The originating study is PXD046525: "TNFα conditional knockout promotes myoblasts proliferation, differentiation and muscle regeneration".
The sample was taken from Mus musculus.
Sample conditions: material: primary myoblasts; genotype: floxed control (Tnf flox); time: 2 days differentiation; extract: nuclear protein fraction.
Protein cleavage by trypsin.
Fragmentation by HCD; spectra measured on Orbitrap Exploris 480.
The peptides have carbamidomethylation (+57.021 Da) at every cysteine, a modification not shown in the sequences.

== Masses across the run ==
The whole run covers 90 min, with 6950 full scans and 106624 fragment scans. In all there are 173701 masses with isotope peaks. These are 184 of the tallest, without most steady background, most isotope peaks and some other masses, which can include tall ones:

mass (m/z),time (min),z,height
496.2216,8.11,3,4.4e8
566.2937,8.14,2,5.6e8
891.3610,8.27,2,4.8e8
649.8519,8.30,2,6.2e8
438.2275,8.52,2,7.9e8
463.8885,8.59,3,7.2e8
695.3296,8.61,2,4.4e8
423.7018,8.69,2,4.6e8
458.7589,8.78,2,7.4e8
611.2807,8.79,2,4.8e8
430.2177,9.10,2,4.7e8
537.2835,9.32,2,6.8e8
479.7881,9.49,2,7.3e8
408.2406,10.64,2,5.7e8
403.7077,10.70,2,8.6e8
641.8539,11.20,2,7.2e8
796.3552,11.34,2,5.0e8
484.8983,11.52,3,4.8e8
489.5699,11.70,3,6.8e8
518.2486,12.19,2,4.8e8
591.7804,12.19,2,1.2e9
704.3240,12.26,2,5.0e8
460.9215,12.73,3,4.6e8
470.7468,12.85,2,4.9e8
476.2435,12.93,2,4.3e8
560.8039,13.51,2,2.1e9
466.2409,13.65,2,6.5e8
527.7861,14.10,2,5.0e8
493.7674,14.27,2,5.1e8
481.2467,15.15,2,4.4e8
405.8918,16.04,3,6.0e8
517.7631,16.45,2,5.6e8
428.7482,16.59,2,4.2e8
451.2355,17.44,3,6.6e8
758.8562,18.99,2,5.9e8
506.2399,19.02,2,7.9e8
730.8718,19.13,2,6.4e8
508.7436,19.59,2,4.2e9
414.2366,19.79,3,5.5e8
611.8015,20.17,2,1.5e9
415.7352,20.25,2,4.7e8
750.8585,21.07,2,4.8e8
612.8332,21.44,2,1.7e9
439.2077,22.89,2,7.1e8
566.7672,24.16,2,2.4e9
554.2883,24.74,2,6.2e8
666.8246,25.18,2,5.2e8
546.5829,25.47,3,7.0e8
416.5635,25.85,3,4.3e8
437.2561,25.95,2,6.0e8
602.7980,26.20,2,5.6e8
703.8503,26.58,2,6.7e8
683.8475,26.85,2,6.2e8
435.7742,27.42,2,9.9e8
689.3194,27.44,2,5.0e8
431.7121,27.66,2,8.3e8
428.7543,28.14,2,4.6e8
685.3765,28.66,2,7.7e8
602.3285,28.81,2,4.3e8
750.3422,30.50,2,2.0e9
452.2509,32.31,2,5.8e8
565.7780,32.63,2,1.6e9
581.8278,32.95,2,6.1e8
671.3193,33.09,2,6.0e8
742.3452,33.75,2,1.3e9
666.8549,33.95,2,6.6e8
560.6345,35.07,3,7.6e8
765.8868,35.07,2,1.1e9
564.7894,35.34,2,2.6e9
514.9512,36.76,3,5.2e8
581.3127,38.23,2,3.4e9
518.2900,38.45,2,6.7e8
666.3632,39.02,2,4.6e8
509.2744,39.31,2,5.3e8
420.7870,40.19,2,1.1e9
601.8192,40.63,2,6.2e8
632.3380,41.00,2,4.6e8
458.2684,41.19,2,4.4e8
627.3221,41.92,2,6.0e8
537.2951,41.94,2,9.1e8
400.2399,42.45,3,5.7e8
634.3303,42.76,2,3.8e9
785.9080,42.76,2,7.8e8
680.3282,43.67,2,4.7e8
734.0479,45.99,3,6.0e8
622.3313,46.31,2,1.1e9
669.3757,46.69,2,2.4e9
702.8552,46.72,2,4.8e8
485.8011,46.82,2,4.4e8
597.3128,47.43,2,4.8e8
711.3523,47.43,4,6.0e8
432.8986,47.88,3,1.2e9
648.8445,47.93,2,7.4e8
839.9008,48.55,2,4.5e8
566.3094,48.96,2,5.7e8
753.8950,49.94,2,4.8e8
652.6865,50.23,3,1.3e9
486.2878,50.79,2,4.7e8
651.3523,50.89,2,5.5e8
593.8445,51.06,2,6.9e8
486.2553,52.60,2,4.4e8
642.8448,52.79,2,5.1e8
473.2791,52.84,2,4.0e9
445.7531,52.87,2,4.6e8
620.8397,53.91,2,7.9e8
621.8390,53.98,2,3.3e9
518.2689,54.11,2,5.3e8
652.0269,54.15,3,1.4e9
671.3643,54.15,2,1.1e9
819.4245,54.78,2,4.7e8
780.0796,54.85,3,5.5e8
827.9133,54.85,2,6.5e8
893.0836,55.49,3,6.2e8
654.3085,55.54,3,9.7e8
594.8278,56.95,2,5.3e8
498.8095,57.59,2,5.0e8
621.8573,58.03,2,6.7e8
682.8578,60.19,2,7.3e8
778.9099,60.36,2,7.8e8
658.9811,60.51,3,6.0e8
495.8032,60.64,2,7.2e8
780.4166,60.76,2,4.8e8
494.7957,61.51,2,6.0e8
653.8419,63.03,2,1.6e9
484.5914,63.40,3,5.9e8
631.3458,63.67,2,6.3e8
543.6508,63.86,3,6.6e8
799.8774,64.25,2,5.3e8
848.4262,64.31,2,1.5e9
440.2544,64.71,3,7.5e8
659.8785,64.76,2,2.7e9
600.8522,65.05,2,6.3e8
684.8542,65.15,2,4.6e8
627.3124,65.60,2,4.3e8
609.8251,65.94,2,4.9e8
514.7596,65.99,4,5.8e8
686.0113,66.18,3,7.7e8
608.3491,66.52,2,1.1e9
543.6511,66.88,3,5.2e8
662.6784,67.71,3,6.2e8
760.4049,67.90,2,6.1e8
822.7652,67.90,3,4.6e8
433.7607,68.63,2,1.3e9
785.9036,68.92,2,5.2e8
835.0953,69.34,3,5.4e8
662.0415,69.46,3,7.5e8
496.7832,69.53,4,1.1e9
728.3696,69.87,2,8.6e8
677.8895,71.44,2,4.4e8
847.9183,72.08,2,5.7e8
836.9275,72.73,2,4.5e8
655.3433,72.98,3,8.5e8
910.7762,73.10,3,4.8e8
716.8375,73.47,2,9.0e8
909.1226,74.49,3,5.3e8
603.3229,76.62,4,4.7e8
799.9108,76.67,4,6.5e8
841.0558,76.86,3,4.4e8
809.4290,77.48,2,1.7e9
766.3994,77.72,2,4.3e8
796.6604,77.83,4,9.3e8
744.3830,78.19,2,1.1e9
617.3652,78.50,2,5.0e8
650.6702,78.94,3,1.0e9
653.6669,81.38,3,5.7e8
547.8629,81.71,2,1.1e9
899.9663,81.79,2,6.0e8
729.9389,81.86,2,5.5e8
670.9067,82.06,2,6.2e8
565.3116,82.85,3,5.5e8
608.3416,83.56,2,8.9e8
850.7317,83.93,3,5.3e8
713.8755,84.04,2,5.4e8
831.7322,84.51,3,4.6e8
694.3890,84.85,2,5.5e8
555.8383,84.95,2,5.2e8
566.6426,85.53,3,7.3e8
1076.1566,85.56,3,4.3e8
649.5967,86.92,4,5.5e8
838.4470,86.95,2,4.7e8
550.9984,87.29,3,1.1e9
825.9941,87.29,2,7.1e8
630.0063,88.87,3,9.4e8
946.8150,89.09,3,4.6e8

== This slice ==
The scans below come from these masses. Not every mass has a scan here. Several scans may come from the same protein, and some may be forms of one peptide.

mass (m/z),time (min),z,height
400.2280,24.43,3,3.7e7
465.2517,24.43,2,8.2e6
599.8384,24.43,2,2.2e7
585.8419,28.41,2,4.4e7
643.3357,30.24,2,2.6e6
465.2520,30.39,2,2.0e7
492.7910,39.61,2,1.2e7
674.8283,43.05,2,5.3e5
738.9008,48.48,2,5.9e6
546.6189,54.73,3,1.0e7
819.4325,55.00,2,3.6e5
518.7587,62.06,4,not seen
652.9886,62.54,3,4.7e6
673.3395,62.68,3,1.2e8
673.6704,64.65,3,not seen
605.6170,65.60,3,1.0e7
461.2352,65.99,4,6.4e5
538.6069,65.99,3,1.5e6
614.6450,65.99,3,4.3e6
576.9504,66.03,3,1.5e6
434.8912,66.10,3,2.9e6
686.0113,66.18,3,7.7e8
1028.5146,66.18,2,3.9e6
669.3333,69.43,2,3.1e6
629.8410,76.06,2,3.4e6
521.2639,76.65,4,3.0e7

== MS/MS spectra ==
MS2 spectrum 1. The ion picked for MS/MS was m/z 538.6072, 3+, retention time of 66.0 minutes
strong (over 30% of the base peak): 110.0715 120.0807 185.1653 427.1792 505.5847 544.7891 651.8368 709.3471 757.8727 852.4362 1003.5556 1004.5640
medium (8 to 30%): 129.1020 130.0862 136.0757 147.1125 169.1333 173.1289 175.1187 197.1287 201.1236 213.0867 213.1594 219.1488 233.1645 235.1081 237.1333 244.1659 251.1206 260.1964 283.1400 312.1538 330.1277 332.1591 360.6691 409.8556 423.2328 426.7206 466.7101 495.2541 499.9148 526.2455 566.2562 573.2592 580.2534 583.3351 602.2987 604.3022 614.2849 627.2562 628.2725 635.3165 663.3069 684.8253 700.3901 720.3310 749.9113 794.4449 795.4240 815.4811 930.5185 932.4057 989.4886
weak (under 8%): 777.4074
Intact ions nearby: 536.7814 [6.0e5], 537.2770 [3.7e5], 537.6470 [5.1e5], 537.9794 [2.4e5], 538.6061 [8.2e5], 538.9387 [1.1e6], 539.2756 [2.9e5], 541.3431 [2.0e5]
Marked peaks:
- y1, 147.11
- y2, 260.20
- y4, 583.34
- y6, 795.42
- y7, 852.44
- y7++, 426.72
- y8, 989.49
- y8++, 495.25
- y9++, 544.79
- y10++, 602.30
- y11++, 651.84
- y12++, 709.35
- y13++, 757.87
- y13+++, 505.58
- b2, 197.13
- b3, 312.15
- b5, 526.25
- y1-H2O, 129.10
- y1-NH3, 130.09
- y6-H2O, 777.41
- a2, 169.13
- int DVD, 330.13
- int PDVD, 427.18
- int PDVDVH, 663.31
- immonium H, 110.07
Candidate: VPDVDVHGPDWHLK
P(correct): 0.99

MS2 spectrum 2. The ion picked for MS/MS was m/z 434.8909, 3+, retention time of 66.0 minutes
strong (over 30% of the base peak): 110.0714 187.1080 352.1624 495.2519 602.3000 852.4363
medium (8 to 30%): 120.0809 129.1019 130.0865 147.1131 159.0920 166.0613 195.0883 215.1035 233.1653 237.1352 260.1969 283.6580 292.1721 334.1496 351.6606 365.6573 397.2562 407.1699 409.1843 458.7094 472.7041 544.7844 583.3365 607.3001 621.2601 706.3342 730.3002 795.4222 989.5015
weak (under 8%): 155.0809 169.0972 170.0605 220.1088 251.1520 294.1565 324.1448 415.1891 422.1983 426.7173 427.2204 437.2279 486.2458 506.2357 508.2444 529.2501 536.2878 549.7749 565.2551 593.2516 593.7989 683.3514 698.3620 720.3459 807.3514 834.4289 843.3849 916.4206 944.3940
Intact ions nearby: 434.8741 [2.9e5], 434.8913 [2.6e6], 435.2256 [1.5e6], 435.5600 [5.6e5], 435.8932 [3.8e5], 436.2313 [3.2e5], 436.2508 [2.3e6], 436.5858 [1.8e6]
Against scan 1, this peptide measures about 311.15 Da lighter. The peaks in common include that scan's y2, y4, y6, y7, y8, y8++, y9++ and y10++. Shifted by that mass: that scan's b5 to 215.10 (b2 here).
Marked peaks:
- y1, 147.11
- y2, 260.20
- y3, 397.26
- y4, 583.34
- y4++, 292.17
- y5, 698.36
- y6, 795.42
- y7, 852.44
- y8, 989.50
- y8++, 495.25
- y9++, 544.78
- y10++, 602.30
- b2, 215.10
- y1-H2O, 129.10
- y1-NH3, 130.09
- y4-NH3++, 283.66
- y7-H2O, 834.43
- y8-H2O++, 486.25
- b7-H2O++, 351.66
- a2, 187.11
- int GP, 155.08
- int HG, 195.09
- int VH, 237.14
- int HL, 251.15
- int VHG, 294.16
- int WH, 324.14
- int DVH, 352.16
- int HGPD, 407.17
- int DVHG, 409.18
- int WHL, 437.23
- immonium H, 110.07
- immonium W, 159.09
Candidate: VDVHGPDWHLK
P(correct): 0.99

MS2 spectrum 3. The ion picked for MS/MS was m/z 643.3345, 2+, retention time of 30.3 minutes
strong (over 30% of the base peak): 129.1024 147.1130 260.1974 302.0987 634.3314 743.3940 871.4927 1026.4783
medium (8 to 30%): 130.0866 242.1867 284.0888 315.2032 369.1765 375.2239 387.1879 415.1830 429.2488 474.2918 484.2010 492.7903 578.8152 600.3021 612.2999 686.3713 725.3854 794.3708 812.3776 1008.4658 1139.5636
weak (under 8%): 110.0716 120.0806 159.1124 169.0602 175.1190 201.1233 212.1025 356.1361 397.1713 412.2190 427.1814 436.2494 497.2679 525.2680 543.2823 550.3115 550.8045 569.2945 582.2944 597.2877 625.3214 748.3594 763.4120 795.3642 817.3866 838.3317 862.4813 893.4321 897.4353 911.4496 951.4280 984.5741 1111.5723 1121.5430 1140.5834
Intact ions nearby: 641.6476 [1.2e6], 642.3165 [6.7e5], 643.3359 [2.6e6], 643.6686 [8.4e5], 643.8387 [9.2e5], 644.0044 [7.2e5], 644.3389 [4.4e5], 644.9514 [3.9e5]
Marked peaks:
- y1, 147.11
- y2, 260.20
- y3, 375.22
- y4, 474.29
- y6, 686.37
- y7, 743.39
- y8, 871.49
- y8++, 436.25
- y9, 984.57
- y9++, 492.79
- y11++, 578.82
- b3, 302.10
- b4, 415.18
- b5, 543.28
- b6, 600.30
- b8, 812.38
- b9, 911.45
- b10, 1026.48
- b11, 1139.56
- y1-H2O, 129.10
- y1-NH3, 130.09
- y2-H2O, 242.19
- y7-H2O, 725.39
- b2-H2O, 169.06
- b3-H2O, 284.09
- b4-H2O, 397.17
- b5-H2O, 525.27
- b6-H2O, 582.29
- b8-H2O, 794.37
- b9-H2O, 893.43
- b10-H2O, 1008.47
- b11-H2O, 1121.54
- a4, 387.19
- a11, 1111.57
- precursor-H2O++, 634.33
- int GPDV, 369.18
- int PDVD, 427.18
Candidate: EGDLKGPDVDIK
P(correct): 0.99

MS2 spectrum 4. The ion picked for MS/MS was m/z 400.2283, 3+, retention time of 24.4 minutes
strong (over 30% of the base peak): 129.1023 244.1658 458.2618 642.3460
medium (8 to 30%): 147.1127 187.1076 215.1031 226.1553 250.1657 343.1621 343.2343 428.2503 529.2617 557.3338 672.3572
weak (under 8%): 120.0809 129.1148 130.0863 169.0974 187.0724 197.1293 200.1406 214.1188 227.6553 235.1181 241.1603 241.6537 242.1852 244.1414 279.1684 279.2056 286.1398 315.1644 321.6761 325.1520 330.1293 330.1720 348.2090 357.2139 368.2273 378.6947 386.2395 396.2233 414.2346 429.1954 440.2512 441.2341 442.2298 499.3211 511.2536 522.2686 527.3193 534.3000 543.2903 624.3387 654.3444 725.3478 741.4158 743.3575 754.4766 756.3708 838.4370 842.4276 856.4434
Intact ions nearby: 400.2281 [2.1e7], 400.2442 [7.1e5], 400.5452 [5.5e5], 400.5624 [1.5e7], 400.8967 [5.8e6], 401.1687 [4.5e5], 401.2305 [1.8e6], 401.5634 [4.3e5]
Marked peaks:
- y1, 147.11
- y2, 244.17
- y3, 343.23
- y4, 458.26
- y5, 557.33
- y5++, 279.17
- y6, 672.36
- y10++, 543.29
- b2, 242.19
- b4, 428.25
- b5, 527.32
- b6, 642.35
- b6++, 321.68
- b7, 741.42
- b8, 856.44
- y1-H2O, 129.10
- y1-NH3, 130.09
- y2-H2O, 226.16
- y4-H2O, 440.25
- y4-NH3, 441.23
- y6-H2O, 654.34
- b6-H2O, 624.34
- b8-H2O, 838.44
- a5, 499.32
- int GE, 187.07
- int VD-CO, 187.11
- int VP, 197.13
- int VD, 215.10
- int GEV, 286.14
- int KGE, 315.16
- int DVD, 330.13
- int KGEV, 414.23
- int VDVD, 429.20
Candidate: IKGEVDVDVPK
P(correct): 0.99

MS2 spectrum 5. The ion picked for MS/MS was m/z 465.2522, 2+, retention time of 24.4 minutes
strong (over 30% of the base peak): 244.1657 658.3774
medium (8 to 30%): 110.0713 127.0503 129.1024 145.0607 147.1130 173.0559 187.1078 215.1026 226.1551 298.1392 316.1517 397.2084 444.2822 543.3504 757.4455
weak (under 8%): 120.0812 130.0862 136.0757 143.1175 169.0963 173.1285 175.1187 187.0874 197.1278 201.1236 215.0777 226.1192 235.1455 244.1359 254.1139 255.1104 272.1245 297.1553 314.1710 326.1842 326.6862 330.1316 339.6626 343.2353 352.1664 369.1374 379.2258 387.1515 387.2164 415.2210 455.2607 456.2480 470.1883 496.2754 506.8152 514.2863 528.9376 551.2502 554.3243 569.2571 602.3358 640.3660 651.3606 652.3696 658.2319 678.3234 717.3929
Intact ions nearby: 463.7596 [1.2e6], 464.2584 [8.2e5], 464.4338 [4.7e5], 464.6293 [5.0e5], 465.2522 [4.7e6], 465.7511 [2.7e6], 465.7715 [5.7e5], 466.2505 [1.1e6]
Marked peaks:
- y1, 147.11
- y2, 244.17
- y3, 343.24
- y4, 444.28
- y5, 543.35
- y6, 658.38
- y7, 757.45
- y7++, 379.23
- b2, 173.06
- b3, 272.12
- b4, 387.15
- y1-H2O, 129.10
- y1-NH3, 130.09
- y2-H2O, 226.16
- y6-H2O, 640.37
- b3-H2O, 254.11
- b4-H2O, 369.14
- b6-H2O, 569.26
- a2, 145.06
- precursor-H2O++, 456.25
- int VT-CO, 173.13
- int DV-CO, 187.11
- int VP, 197.13
- int VT, 201.12
- int DV, 215.10
- int DVT-H2O, 298.14
- int VDV, 314.17
- int DVT, 316.15
- int DVD, 330.13
- int VDVT, 415.22
Candidate: GDVDVTVPK
P(correct): 0.98

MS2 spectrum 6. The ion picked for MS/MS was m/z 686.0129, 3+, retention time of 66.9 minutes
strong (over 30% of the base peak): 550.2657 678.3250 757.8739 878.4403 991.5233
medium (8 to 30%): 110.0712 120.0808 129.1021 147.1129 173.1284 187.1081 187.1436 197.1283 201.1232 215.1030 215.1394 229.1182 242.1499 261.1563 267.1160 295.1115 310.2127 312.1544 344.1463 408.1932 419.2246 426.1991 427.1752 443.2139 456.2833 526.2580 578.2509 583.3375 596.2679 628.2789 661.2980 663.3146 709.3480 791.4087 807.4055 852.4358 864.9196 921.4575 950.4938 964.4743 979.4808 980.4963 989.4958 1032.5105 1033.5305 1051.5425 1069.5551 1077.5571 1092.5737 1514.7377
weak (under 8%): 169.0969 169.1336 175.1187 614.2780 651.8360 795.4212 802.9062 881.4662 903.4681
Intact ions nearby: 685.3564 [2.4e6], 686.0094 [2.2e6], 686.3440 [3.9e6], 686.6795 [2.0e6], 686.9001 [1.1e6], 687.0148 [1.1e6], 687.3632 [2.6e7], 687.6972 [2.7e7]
Against scan 1, the neutral mass is about 442.22 Da heavier. The peaks in common include scan 1's y1, y4, y6, y7, y8, y11++, y12++ and y13++.
Marked peaks:
- y1, 147.11
- y4, 583.34
- y6, 795.42
- y7, 852.44
- y8, 989.50
- y11++, 651.84
- y12++, 709.35
- y13, 1514.74
- y13++, 757.87
- y14++, 807.41
- y15++, 864.92
- y16++, 921.46
- b2, 215.10
- b4, 443.21
- y1-H2O, 129.10
- a2, 187.11
- int DVP, 312.15
- int DID, 344.15
- int PDVDVH, 663.31
- immonium H, 110.07
Candidate: VDIDVPDVDVHGPDWHLK
P(correct): 0.99

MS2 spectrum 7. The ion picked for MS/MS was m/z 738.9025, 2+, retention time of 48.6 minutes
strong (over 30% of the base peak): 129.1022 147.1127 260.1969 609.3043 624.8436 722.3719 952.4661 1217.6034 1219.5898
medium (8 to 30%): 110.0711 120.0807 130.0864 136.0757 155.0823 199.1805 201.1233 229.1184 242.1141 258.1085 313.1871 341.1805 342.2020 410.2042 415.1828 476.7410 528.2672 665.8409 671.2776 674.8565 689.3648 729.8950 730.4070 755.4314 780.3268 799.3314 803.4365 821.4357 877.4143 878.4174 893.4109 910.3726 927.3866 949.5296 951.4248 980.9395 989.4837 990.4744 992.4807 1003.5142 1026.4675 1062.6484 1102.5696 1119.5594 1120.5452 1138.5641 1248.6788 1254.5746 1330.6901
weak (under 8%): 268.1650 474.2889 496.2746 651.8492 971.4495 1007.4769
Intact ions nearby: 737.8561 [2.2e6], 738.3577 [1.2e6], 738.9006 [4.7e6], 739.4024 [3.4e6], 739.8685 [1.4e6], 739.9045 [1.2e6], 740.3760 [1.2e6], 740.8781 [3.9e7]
Marked peaks:
- y1, 147.11
- y2, 260.20
- y4, 474.29
- y6, 722.37
- y7, 821.44
- y8, 949.53
- y11, 1248.68
- y11++, 624.84
- y12++, 689.36
- b2, 229.12
- b4, 415.18
- b5, 528.27
- b7, 755.43
- b9, 1003.51
- b10, 1102.57
- b11, 1217.60
- b11++, 609.30
- b12, 1330.69
- b12++, 665.84
- y1-H2O, 129.10
- y1-NH3, 130.09
- y7-H2O, 803.44
- a2, 201.12
- precursor-H2O++, 729.90
Candidate: VEGEIKVPEVDIK, carrying a sodium ion in place of a proton (+21.982 Da) at an undetermined site
P(correct): 0.90

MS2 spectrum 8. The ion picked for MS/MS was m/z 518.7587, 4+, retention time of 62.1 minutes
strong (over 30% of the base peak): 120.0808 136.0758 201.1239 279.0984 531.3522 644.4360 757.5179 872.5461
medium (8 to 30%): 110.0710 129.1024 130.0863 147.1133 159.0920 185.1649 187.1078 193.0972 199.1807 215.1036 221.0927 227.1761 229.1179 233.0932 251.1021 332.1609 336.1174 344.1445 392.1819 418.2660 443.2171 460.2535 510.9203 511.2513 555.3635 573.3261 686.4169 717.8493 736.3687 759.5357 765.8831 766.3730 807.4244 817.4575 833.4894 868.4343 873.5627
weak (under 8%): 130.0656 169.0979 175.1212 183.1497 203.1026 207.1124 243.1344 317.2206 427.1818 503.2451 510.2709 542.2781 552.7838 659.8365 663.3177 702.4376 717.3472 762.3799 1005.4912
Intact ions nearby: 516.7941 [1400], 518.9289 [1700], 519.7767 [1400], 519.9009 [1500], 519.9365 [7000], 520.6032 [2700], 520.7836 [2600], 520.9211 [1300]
Marked peaks:
- y1, 147.11
- y7, 868.43
- y8, 1005.49
- y8++, 503.25
- y9++, 552.78
- y11++, 659.84
- y12++, 717.35
- y13++, 765.88
- y13+++, 510.92
- b2, 215.10
- b4, 443.22
- b5, 542.28
- y1-H2O, 129.10
- y1-NH3, 130.09
- a2, 187.11
- immonium H, 110.07
- immonium W, 159.09
- y13+++ isotope, 511.25
- y12++ isotope, 717.85
Candidate: VDIDVPDVDVHGP(ox)DWHLK
P(correct): 0.40
Next best: VDIDVPDVDVHGPDW(ox)HLK, probability 0.25; VDIDVPDVDVHGPDWH(ox)LK, probability 0.05
The doubt is over which residue is modified.

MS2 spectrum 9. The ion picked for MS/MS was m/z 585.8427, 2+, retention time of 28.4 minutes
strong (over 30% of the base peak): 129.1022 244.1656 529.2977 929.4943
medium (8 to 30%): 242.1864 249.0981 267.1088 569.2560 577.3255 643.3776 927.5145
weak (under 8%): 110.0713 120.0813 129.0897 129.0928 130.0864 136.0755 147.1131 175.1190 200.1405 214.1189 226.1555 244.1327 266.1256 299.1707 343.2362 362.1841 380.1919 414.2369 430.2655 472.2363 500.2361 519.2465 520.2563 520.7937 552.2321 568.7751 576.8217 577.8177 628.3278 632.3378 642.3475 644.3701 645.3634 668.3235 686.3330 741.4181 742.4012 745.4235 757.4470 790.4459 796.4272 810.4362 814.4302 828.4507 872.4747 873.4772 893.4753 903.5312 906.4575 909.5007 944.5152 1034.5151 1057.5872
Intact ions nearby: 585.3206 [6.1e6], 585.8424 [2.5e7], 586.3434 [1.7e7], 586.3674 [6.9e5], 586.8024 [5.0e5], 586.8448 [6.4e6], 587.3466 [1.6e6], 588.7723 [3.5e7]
Marked peaks:
- y1, 147.11
- y2, 244.17
- y3, 343.24
- y4, 430.27
- y6, 644.37
- y7, 757.45
- y8, 872.47
- y9, 929.49
- y10, 1057.59
- y10++, 529.30
- b2, 242.19
- b4, 414.24
- b6, 642.35
- b7, 741.42
- b8, 828.45
- b9, 927.51
- y1-H2O, 129.10
- y1-NH3, 130.09
- y2-H2O, 226.16
- y10-NH3++, 520.79
- b8-H2O, 810.44
- b9-H2O, 909.50
- precursor-NH3++, 577.33
- y8 isotope, 873.48
Candidate: IKGDIDVSVPK
P(correct): 0.99
Probably mixed in: EHLFPTAQVK (2+, m/z 585.32): b2 267.11, b3 380.19, y6 643.38, y7 790.45, y8 903.53

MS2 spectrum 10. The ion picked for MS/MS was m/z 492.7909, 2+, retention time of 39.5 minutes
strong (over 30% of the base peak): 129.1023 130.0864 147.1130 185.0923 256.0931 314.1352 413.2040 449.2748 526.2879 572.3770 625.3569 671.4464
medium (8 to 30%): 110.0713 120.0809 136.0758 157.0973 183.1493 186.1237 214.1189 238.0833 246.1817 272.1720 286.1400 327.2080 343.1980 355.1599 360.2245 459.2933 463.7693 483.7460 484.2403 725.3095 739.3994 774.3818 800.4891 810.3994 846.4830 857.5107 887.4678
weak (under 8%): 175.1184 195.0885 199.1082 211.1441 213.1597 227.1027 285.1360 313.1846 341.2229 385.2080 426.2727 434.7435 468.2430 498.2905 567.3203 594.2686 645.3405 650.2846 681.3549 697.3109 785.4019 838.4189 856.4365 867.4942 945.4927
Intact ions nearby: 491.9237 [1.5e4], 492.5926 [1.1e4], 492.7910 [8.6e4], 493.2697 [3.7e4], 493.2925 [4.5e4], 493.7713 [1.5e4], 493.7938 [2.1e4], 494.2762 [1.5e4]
Marked peaks:
- y1, 147.11
- y4, 459.29
- y5, 572.38
- y7, 800.49
- b2, 185.09
- b4, 413.20
- b5, 526.29
- y1-H2O, 129.10
- y1-NH3, 130.09
- y3-H2O, 313.18
- a2, 157.10
- a4, 385.21
- a5, 498.29
- int IKSP, 426.27
Candidate: PSLDIKSPK
P(correct): 0.85

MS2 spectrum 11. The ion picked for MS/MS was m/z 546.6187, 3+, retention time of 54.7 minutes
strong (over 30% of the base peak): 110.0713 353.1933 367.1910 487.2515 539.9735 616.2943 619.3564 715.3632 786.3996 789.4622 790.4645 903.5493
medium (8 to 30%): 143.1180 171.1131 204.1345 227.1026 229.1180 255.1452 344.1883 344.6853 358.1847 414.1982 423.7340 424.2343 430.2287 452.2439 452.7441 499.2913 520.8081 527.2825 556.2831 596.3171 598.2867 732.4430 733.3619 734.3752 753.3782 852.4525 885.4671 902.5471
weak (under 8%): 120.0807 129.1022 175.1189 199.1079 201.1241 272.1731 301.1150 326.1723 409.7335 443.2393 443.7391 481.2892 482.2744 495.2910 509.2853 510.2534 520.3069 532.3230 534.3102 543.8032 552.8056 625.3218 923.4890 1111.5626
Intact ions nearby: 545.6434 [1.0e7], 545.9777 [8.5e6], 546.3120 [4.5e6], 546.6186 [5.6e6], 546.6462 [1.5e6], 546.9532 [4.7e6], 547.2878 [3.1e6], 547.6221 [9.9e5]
Marked peaks:
- y2, 204.13
- y4, 430.23
- y5, 487.25
- y6, 616.29
- y7, 715.36
- y7++, 358.18
- y8, 786.40
- y9, 885.47
- y9++, 443.24
- y11, 1111.56
- y11++, 556.28
- b2, 229.12
- b4, 414.20
- b5, 527.28
- b7, 753.38
- b8, 852.45
- b9, 923.49
- y1-H2O, 129.10
- y6-H2O, 598.29
- b5-NH3, 510.25
- a2, 201.12
- a5, 499.29
- int DAN, 301.12
- int PEV, 326.17
- int PEVAVE, 625.32
Candidate: LDANIPEVAVEGPEGK
P(correct): 0.99

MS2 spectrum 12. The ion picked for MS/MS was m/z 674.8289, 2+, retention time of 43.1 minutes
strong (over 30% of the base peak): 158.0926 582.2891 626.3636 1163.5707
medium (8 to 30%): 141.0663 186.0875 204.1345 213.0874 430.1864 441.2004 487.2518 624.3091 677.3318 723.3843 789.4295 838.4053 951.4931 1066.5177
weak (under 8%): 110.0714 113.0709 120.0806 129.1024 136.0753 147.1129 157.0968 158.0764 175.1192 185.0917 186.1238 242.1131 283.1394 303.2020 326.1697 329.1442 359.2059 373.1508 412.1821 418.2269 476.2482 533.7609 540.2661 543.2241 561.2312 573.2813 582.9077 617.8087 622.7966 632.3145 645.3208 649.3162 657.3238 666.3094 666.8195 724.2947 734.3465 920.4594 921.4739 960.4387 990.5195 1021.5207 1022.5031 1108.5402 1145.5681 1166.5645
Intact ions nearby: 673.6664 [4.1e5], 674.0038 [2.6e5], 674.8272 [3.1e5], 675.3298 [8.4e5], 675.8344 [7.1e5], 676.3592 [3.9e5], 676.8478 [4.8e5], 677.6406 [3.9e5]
Marked peaks:
- y1, 147.11
- y2, 204.13
- y5, 487.25
- y6, 624.31
- y7, 723.38
- y8, 838.41
- y9, 951.49
- y9++, 476.25
- y10, 1066.52
- y10++, 533.76
- y11, 1163.57
- y11++, 582.29
- y12++, 617.81
- b2, 186.09
- b3, 283.14
- y1-H2O, 129.10
- y2-H2O, 186.12
- y11-H2O, 1145.57
- y11-H2O++, 573.28
- a2, 158.09
- precursor-NH3++, 666.31
- int PD-CO, 185.09
- int PD, 213.09
- int PDI, 326.17
- int PDID, 441.20
- int PDIDV, 540.27
- immonium H, 110.07
Candidate: NAPDIDVHGPEGK
P(correct): 0.99

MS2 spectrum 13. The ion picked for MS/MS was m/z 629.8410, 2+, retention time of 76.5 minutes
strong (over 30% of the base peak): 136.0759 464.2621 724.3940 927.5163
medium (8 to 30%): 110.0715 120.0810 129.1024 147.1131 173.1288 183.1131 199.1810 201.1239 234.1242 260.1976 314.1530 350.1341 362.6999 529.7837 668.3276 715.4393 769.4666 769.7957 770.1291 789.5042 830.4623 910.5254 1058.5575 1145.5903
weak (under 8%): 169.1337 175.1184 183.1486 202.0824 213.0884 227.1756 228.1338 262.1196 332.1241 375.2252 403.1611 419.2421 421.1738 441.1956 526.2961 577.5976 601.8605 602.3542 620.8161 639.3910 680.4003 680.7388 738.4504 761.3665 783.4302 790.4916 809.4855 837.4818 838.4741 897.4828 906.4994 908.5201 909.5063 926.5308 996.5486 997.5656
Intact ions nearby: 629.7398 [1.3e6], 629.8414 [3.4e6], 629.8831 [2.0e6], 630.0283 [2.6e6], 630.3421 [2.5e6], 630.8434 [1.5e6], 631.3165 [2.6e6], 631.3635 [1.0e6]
Marked peaks: nothing assigned
Candidate: no reliable match

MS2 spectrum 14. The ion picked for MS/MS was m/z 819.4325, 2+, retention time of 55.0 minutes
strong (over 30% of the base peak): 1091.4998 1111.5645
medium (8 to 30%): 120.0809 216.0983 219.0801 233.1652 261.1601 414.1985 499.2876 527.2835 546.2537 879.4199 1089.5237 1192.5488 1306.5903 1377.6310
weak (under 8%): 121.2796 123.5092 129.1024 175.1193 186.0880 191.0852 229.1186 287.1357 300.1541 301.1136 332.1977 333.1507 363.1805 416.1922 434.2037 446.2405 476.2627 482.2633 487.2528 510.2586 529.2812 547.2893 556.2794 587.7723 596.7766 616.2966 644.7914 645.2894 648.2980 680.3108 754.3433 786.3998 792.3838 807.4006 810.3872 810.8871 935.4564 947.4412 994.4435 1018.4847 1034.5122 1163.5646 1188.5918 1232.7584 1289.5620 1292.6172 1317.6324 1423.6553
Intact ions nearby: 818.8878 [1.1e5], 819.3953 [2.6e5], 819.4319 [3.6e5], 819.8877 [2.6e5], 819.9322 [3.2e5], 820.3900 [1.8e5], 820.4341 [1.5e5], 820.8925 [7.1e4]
Same neutral mass as scan 11, in a different charge state and at about the same time. The peaks in common include that scan's b2, b4, b5, y5, y6, y8 and y11.
Marked peaks:
- y5, 487.25
- y6, 616.30
- y8, 786.40
- y11, 1111.56
- b2, 229.12
- b3, 300.15
- b4, 414.20
- b5, 527.28
- y1-H2O, 129.10
- b5-NH3, 510.26
- a5, 499.29
- int DAN, 301.11
Candidate: LDANIPEVAVEGPEGK
P(correct): 0.90
Probably mixed in: M(ox)ATEVAADALGEEWK (2+, m/z 818.88): b2 219.08, y5 648.30, y9 1018.48, y10 1089.52, y11 1188.59, y12 1317.63

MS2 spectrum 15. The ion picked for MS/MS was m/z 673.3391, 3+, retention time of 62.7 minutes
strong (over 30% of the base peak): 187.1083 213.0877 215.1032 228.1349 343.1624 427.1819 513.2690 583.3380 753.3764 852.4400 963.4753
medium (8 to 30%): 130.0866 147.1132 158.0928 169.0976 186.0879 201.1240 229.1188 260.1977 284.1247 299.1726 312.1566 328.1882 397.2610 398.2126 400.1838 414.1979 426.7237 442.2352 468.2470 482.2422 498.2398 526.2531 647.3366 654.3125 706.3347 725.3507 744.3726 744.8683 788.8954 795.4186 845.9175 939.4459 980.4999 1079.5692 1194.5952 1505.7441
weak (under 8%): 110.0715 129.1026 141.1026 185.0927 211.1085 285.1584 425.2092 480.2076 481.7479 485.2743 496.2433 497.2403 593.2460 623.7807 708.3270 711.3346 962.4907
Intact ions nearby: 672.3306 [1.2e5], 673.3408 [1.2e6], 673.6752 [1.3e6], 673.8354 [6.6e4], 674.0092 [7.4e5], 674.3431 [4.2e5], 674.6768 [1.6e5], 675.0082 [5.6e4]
Marked peaks:
- y1, 147.11
- y2, 260.20
- y3, 397.26
- y4, 583.34
- y6, 795.42
- y6++, 398.21
- y7, 852.44
- y7++, 426.72
- y8, 980.50
- y9, 1079.57
- y10, 1194.60
- y11++, 647.34
- y13, 1505.74
- y13++, 753.38
- y14++, 788.90
- y15++, 845.92
- b2, 215.10
- b3, 328.19
- b4, 442.24
- b5, 513.27
- b7, 725.35
- b9, 939.45
- y1-H2O, 129.10
- y1-NH3, 130.09
- y8-H2O, 962.49
- y8-NH3, 963.48
- y8-H2O++, 481.75
- y8-NH3++, 482.24
- y13-H2O++, 744.37
- y13-NH3++, 744.87
- b4-NH3, 425.21
- b5-NH3, 496.24
- b7-NH3, 708.33
- a2, 187.11
- a5, 485.27
- int AP-CO, 141.10
- int NA-CO, 158.09
- int AP, 169.10
- int PD-CO, 185.09
- int NA, 186.09
- int DI-CO, 201.12
- int PD, 213.09
- int IN, 228.13
- int DI, 229.12
- int APD, 284.12
- int VQG, 285.16
- int INA, 299.17
- int PDV, 312.16
- int DIN, 343.16
- int DVQG, 400.18
- int DINA, 414.20
- int PDVD, 427.18
- int PDVDV, 526.25
- int PDVDVQ, 654.31
- immonium H, 110.07
Candidate: VDINAPDVDVQGPDWHLK
P(correct): 0.99

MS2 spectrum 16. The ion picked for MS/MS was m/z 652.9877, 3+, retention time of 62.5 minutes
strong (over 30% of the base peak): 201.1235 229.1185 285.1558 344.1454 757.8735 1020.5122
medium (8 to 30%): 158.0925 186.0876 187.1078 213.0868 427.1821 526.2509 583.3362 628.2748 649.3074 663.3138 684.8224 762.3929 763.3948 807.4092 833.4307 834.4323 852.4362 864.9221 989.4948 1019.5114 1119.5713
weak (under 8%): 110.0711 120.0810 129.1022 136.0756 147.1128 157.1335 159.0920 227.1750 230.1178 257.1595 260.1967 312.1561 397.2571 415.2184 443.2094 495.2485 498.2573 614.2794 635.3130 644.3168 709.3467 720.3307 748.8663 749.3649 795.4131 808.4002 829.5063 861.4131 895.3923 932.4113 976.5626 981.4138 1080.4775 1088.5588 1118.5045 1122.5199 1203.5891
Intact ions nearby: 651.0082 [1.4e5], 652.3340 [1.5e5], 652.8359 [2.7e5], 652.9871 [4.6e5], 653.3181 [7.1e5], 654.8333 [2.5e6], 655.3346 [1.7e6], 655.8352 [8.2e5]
Relative to scan 6, the neutral mass is about 99.08 Da lighter. Recurring here: scan 6's y4, y6, y7, y8, y12++, y13++, y14++ and y15++. Shifted by that mass: that scan's b4 to 344.15 (b3 here).
Marked peaks:
- y1, 147.11
- y2, 260.20
- y3, 397.26
- y4, 583.34
- y6, 795.41
- y7, 852.44
- y8, 989.49
- y8++, 495.25
- y9, 1088.56
- y10, 1203.59
- y12++, 709.35
- y13++, 757.87
- y14++, 807.41
- y15++, 864.92
- b2, 229.12
- b3, 344.15
- b4, 443.21
- y1-H2O, 129.10
- y7-H2O, 834.43
- y13-H2O++, 748.87
- y13-NH3++, 749.36
- a2, 201.12
- a4, 415.22
- int PD, 213.09
- int DVP, 312.16
- int DVPD, 427.18
- int PDVDV, 526.25
- int PDWHL, 649.31
- int PDVDVH, 663.31
- immonium H, 110.07
- immonium W, 159.09
Candidate: DIDVPDVDVHGPDWHLK
P(correct): 0.99

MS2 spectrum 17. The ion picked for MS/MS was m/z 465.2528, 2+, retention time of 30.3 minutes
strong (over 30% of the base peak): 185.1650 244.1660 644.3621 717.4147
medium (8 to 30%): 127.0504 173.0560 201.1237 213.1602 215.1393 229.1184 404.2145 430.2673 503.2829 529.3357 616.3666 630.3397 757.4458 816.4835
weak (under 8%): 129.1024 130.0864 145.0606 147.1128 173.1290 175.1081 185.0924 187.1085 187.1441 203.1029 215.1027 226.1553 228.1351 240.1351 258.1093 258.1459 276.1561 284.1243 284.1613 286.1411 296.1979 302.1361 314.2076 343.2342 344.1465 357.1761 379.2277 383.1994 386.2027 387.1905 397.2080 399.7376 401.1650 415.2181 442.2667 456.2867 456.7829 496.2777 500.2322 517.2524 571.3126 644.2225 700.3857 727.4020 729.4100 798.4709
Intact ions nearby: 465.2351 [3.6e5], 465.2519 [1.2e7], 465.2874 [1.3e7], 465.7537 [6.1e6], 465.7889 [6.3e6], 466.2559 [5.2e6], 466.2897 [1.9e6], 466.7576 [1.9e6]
Against scan 9, the neutral mass is about 241.18 Da lighter. Recurring here: scan 9's y1, y2, y3, y4, y6 and y7. Shifted by that mass: that scan's b4 to 173.06 (b2 here), b6 to 401.17 (b4 here), b7 to 500.23 (b5 here).
Marked peaks:
- y1, 147.11
- y2, 244.17
- y3, 343.23
- y4, 430.27
- y5, 529.34
- y6, 644.36
- y7, 757.45
- y7++, 379.23
- b2, 173.06
- b3, 286.14
- b4, 401.17
- b5, 500.23
- y1-H2O, 129.10
- y1-NH3, 130.09
- y2-H2O, 226.16
- a2, 145.06
- a3, 258.15
- int DVS-H2O, 284.12
- int SVP, 284.16
- int DVS, 302.14
- int DID, 344.15
- int IDVS, 415.22
Candidate: GDIDVSVPK
P(correct): 0.99
Probably mixed in: LVTLVQEK (2+, m/z 465.29): b2 213.16, y2 276.16, b3 314.21, y3 404.21, y4 503.28, y5 616.37, y6 717.41, y7 816.48

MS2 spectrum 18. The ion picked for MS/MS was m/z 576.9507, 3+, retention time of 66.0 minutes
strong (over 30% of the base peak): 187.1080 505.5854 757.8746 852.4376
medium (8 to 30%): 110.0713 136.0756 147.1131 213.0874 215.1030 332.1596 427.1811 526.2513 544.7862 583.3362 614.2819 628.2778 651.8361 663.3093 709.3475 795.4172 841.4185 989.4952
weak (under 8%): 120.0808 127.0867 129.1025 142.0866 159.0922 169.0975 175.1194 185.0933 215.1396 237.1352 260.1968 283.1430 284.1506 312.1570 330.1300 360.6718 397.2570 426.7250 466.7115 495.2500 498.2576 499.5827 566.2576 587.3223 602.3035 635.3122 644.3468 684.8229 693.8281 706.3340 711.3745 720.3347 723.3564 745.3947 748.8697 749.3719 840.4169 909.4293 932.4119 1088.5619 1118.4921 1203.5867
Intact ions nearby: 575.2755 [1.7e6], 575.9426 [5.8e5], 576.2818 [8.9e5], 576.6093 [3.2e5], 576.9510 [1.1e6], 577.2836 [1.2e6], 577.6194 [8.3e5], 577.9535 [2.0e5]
Compared with scan 1, this peptide measures about 115.03 Da heavier. Shared peaks include scan 1's y8, y8++, y9++, y10++, y11++, y12++, y13++ and y13+++. Moved by the same mass: that scan's b2 to 312.16 (b3 here), b3 to 427.18 (b4 here).
Marked peaks:
- y1, 147.11
- y2, 260.20
- y3, 397.26
- y4, 583.34
- y6, 795.42
- y7, 852.44
- y7++, 426.73
- y8, 989.50
- y8++, 495.25
- y9, 1088.56
- y9++, 544.79
- y10, 1203.59
- y10++, 602.30
- y11++, 651.84
- y12++, 709.35
- y13++, 757.87
- y13+++, 505.59
- b2, 215.10
- b3, 312.16
- b4, 427.18
- b5, 526.25
- y1-H2O, 129.10
- y13-H2O++, 748.87
- a2, 187.11
- a5, 498.26
- int PD-CO, 185.09
- int PD, 213.09
- int VH, 237.14
- int DVD, 330.13
- int PDVDVH, 663.31
- immonium H, 110.07
- immonium W, 159.09
- y13-H2O++ isotope, 749.37
Candidate: DVPDVDVHGPDWHLK
P(correct): 0.99

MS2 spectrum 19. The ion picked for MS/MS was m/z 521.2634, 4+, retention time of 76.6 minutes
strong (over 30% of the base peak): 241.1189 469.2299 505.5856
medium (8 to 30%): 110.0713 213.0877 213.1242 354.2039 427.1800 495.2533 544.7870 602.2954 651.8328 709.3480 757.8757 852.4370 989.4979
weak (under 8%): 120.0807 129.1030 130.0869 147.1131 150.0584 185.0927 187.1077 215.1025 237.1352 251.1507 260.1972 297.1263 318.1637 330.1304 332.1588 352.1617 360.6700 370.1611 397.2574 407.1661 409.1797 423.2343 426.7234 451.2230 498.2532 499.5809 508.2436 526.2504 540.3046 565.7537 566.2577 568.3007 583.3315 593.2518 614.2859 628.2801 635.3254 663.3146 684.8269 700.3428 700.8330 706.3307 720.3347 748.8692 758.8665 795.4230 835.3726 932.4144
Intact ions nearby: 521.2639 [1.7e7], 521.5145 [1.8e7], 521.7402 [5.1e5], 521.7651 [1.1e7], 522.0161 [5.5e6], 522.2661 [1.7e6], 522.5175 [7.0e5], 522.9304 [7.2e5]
Compared with scan 6, the neutral mass is about 26.01 Da heavier. The peaks in common include scan 6's y1, y4, y6, y7, y8, y11++, y12++ and y13++. Shifted by that mass: scan 6's b4 to 469.23.
Marked peaks:
- y1, 147.11
- y2, 260.20
- y3, 397.26
- y4, 583.33
- y6, 795.42
- y7, 852.44
- y7++, 426.72
- y8, 989.50
- y8++, 495.25
- y9++, 544.79
- y10++, 602.30
- y11++, 651.83
- y12++, 709.35
- y13++, 757.88
- y13+++, 505.59
- b2, 241.12
- b3, 354.20
- b4, 469.23
- b5, 568.30
- y1-H2O, 129.10
- y1-NH3, 130.09
- y12-H2O++, 700.34
- y12-NH3++, 700.83
- y13-H2O++, 748.87
- b4-H2O, 451.22
- a2, 213.12
- a5, 540.30
- int PD-CO, 185.09
- int DV-CO, 187.11
- int PD, 213.09
- int DV, 215.10
- int VH, 237.14
- int HL, 251.15
- int DVD, 330.13
- int DVH, 352.16
- int HGPD, 407.17
- int DVPD, 427.18
- int PDVDV, 526.25
- int PDVDVH, 663.31
- immonium H, 110.07
Candidate: (+26)-VDIDVPDVDVHGPDWHLK
P(correct): 0.85

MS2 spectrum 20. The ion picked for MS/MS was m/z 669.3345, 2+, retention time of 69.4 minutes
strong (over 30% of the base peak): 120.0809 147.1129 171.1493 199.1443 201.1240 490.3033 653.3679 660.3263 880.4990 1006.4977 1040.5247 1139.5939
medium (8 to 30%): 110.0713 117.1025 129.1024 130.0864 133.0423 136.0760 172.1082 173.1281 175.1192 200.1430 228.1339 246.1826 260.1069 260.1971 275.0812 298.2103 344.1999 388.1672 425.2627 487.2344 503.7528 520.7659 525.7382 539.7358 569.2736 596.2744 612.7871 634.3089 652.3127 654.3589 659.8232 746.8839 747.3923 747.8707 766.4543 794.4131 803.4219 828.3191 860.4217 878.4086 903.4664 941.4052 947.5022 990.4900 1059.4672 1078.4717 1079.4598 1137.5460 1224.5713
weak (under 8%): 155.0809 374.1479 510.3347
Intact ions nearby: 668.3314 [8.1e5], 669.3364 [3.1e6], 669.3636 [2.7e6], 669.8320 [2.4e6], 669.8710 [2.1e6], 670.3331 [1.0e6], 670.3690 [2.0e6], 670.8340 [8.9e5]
Marked peaks:
- y1, 147.11
- y2, 260.20
- y4, 510.33
- y6, 794.41
- y8, 1006.50
- y8++, 503.75
- y9, 1137.55
- y9++, 569.27
- y10, 1224.57
- y10++, 612.79
- b2, 201.12
- b7, 828.32
- b8, 941.41
- b9, 1078.47
- b9++, 539.74
- b10++, 596.27
- y1-H2O, 129.10
- y1-NH3, 130.09
- a2, 173.13
- precursor-H2O++, 660.33
- immonium H, 110.07
- immonium F, 120.08
Candidate: ISMPDFDLHLK with a sodium ion in place of a proton (+21.982 Da); the site is not settled
P(correct): 0.90

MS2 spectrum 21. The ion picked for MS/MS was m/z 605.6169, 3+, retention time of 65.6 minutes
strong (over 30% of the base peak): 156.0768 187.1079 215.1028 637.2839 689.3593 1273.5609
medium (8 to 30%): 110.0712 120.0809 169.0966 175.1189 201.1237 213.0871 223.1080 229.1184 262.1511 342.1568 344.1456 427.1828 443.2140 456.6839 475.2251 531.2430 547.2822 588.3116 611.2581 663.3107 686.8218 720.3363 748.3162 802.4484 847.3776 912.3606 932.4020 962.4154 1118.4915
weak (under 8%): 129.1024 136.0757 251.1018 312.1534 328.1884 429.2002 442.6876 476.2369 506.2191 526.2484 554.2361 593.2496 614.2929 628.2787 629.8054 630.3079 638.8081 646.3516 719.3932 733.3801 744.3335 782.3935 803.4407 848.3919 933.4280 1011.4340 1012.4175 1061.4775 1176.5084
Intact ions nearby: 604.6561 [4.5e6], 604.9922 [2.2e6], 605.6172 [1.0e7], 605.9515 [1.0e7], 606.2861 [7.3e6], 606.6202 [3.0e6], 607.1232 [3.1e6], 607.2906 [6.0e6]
Against scan 6, the neutral mass is about 241.19 Da lighter. Recurring here: scan 6's b2 and b4. Shifted by that mass, divided by the ion's charge: that scan's y4 to 342.16 (y2 here), y6 to 554.24 (y4 here), y7 to 611.26 (y5 here), y8 to 748.32 (y6 here), y11++ to 531.24 (y9++ here).
Marked peaks:
- y1, 156.08
- y2, 342.16
- y4, 554.24
- y5, 611.26
- y6, 748.32
- y7, 847.38
- y8, 962.42
- y9, 1061.48
- y9++, 531.24
- y10, 1176.51
- y11, 1273.56
- y11++, 637.28
- y12++, 686.82
- y13++, 744.33
- b2, 215.10
- b3, 328.19
- b4, 443.21
- y5-H2O, 593.25
- y11-H2O++, 628.28
- a2, 187.11
- int DI-CO, 201.12
- int PD, 213.09
- int DI, 229.12
- int DVP, 312.15
- int DID, 344.15
- int DVPD, 427.18
- int DVDV, 429.20
- int PDVDV, 526.25
- int PDVDVH, 663.31
- immonium H, 110.07
Candidate: VDIDVPDVDVHGPDWH
P(correct): 0.99

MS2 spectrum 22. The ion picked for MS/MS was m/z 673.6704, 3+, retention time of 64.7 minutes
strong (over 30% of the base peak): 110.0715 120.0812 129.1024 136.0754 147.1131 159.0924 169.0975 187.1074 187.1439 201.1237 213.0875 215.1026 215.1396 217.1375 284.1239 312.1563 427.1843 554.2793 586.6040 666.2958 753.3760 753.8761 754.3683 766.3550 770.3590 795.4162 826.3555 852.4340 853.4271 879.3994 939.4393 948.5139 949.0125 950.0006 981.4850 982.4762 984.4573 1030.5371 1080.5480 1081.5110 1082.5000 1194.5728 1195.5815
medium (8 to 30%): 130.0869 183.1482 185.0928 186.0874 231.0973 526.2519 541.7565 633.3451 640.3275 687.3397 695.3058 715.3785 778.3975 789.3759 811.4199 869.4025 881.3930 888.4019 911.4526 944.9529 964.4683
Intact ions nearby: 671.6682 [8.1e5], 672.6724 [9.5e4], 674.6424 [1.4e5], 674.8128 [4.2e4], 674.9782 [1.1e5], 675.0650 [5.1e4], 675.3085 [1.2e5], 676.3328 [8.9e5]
Compared with scan 15, the neutral mass is about 0.99 Da heavier. Recurring here: that scan's b2, b9, y1, y6 and y7. Shifted by that mass, divided by the ion's charge: scan 15's y8 to 981.49, y9 to 1080.55, y10 to 1195.58, y13++ to 753.88, y14++ to 789.38.
Marked peaks:
- y1, 147.11
- y6, 795.42
- y7, 852.43
- y8, 981.49
- y9, 1080.55
- y10, 1195.58
- y13++, 753.88
- y14++, 789.38
- b2, 215.10
- b9, 939.44
- y1-H2O, 129.10
- y1-NH3, 130.09
- y6-NH3, 778.40
- y8-NH3, 964.47
- a2, 187.11
- a9, 911.45
- int APD, 284.12
- int PDV, 312.16
- int PDVD, 427.18
- int PDVDV, 526.25
- immonium H, 110.07
- immonium W, 159.09
Candidate: VDINAPDVDVQ(deam)GPDWHLK
P(correct): 0.90

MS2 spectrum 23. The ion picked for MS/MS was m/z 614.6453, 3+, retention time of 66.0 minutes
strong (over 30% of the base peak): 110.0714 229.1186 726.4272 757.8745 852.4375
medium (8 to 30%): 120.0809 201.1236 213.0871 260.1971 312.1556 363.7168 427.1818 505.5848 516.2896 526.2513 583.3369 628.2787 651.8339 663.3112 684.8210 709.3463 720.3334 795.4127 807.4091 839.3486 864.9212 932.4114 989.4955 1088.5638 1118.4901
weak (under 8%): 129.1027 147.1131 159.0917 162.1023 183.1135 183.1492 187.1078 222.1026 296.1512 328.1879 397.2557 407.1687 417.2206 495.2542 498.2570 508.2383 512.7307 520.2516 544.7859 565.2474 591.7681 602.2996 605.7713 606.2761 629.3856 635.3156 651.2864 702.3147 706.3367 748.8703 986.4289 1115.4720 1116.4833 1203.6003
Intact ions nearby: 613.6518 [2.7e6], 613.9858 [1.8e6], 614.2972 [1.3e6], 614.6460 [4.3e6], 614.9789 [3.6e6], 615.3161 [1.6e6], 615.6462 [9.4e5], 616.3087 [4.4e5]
Against scan 18, the neutral mass is about 113.08 Da heavier. The peaks in common include that scan's y9, y9++, y10, y10++, y11++, y12++, y13++ and y13+++. Moved by the same mass: that scan's b2 to 328.19 (b3 here).
Marked peaks:
- y1, 147.11
- y2, 260.20
- y3, 397.26
- y4, 583.34
- y6, 795.41
- y7, 852.44
- y8, 989.50
- y8++, 495.25
- y9, 1088.56
- y9++, 544.79
- y10, 1203.60
- y10++, 602.30
- y11++, 651.83
- y12++, 709.35
- y13++, 757.87
- y13+++, 505.58
- y14++, 807.41
- y15++, 864.92
- b2, 229.12
- b3, 328.19
- y1-H2O, 129.10
- y13-H2O++, 748.87
- a2, 201.12
- int PD, 213.09
- int DVP, 312.16
- int HGPD, 407.17
- int DVPD, 427.18
- int PDVDV, 526.25
- int PDVDVH, 663.31
- immonium H, 110.07
- immonium W, 159.09
Candidate: IDVPDVDVHGPDWHLK
P(correct): 0.99

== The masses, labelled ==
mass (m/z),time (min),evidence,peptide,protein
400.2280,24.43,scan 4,IKGEVDVDVPK,Ahnak
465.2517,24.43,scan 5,GDVDVTVPK,Ahnak
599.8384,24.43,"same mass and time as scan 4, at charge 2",IKGEVDVDVPK,Ahnak
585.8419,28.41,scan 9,IKGDIDVSVPK,Ahnak
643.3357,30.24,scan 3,EGDLKGPDVDIK,Ahnak
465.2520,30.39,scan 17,GDIDVSVPK,Ahnak
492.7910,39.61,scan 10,PSLDIKSPK,Ahnak
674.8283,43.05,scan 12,NAPDIDVHGPEGK,Ahnak
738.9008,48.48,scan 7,VEGEIKVPEVDIK with a sodium ion in place of a proton (+21.982 Da) (unlocalised),Ahnak
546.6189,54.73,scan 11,LDANIPEVAVEGPEGK,Ahnak
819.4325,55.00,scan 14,LDANIPEVAVEGPEGK,Ahnak
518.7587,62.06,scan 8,VDIDVPDVDVHGP(ox)DWHLK (only a guess),"Ahnak, if the peptide is right"
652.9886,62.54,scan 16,DIDVPDVDVHGPDWHLK,Ahnak
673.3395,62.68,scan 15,VDINAPDVDVQGPDWHLK,Ahnak
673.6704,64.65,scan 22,VDINAPDVDVQ(deam)GPDWHLK,Ahnak
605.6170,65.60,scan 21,VDIDVPDVDVHGPDWH,Ahnak
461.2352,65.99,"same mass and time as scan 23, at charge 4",IDVPDVDVHGPDWHLK,Ahnak
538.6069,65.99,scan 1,VPDVDVHGPDWHLK,Ahnak
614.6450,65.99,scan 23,IDVPDVDVHGPDWHLK,Ahnak
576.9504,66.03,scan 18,DVPDVDVHGPDWHLK,Ahnak
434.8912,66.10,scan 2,VDVHGPDWHLK,Ahnak
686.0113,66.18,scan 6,VDIDVPDVDVHGPDWHLK,Ahnak
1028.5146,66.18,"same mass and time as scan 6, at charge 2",VDIDVPDVDVHGPDWHLK,Ahnak
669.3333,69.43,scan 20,ISMPDFDLHLK + a sodium ion in place of a proton (+21.982 Da) (site open),Ahnak
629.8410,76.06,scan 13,unknown,-
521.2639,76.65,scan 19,(+26)-VDIDVPDVDVHGPDWHLK,Ahnak

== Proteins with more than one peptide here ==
- Scans 1, 2, 3, 4, 5, 6, 7, 9, 10, 11, 12, 14, 15, 16, 17, 18, 19, 20, 21, 22 and 23: 18 peptides of AHNAK nucleoprotein (Ahnak, E9Q616). These scans cover residues 2117-2125, 2310-2320, 2337-2352, 2384-2394, 2437-2447, 2478-2495, 2590-2602, 2606-2623, 2717-2728, 2979-2987 and 2991-3003 of its 5656 residues. Scan 8 may belong here too.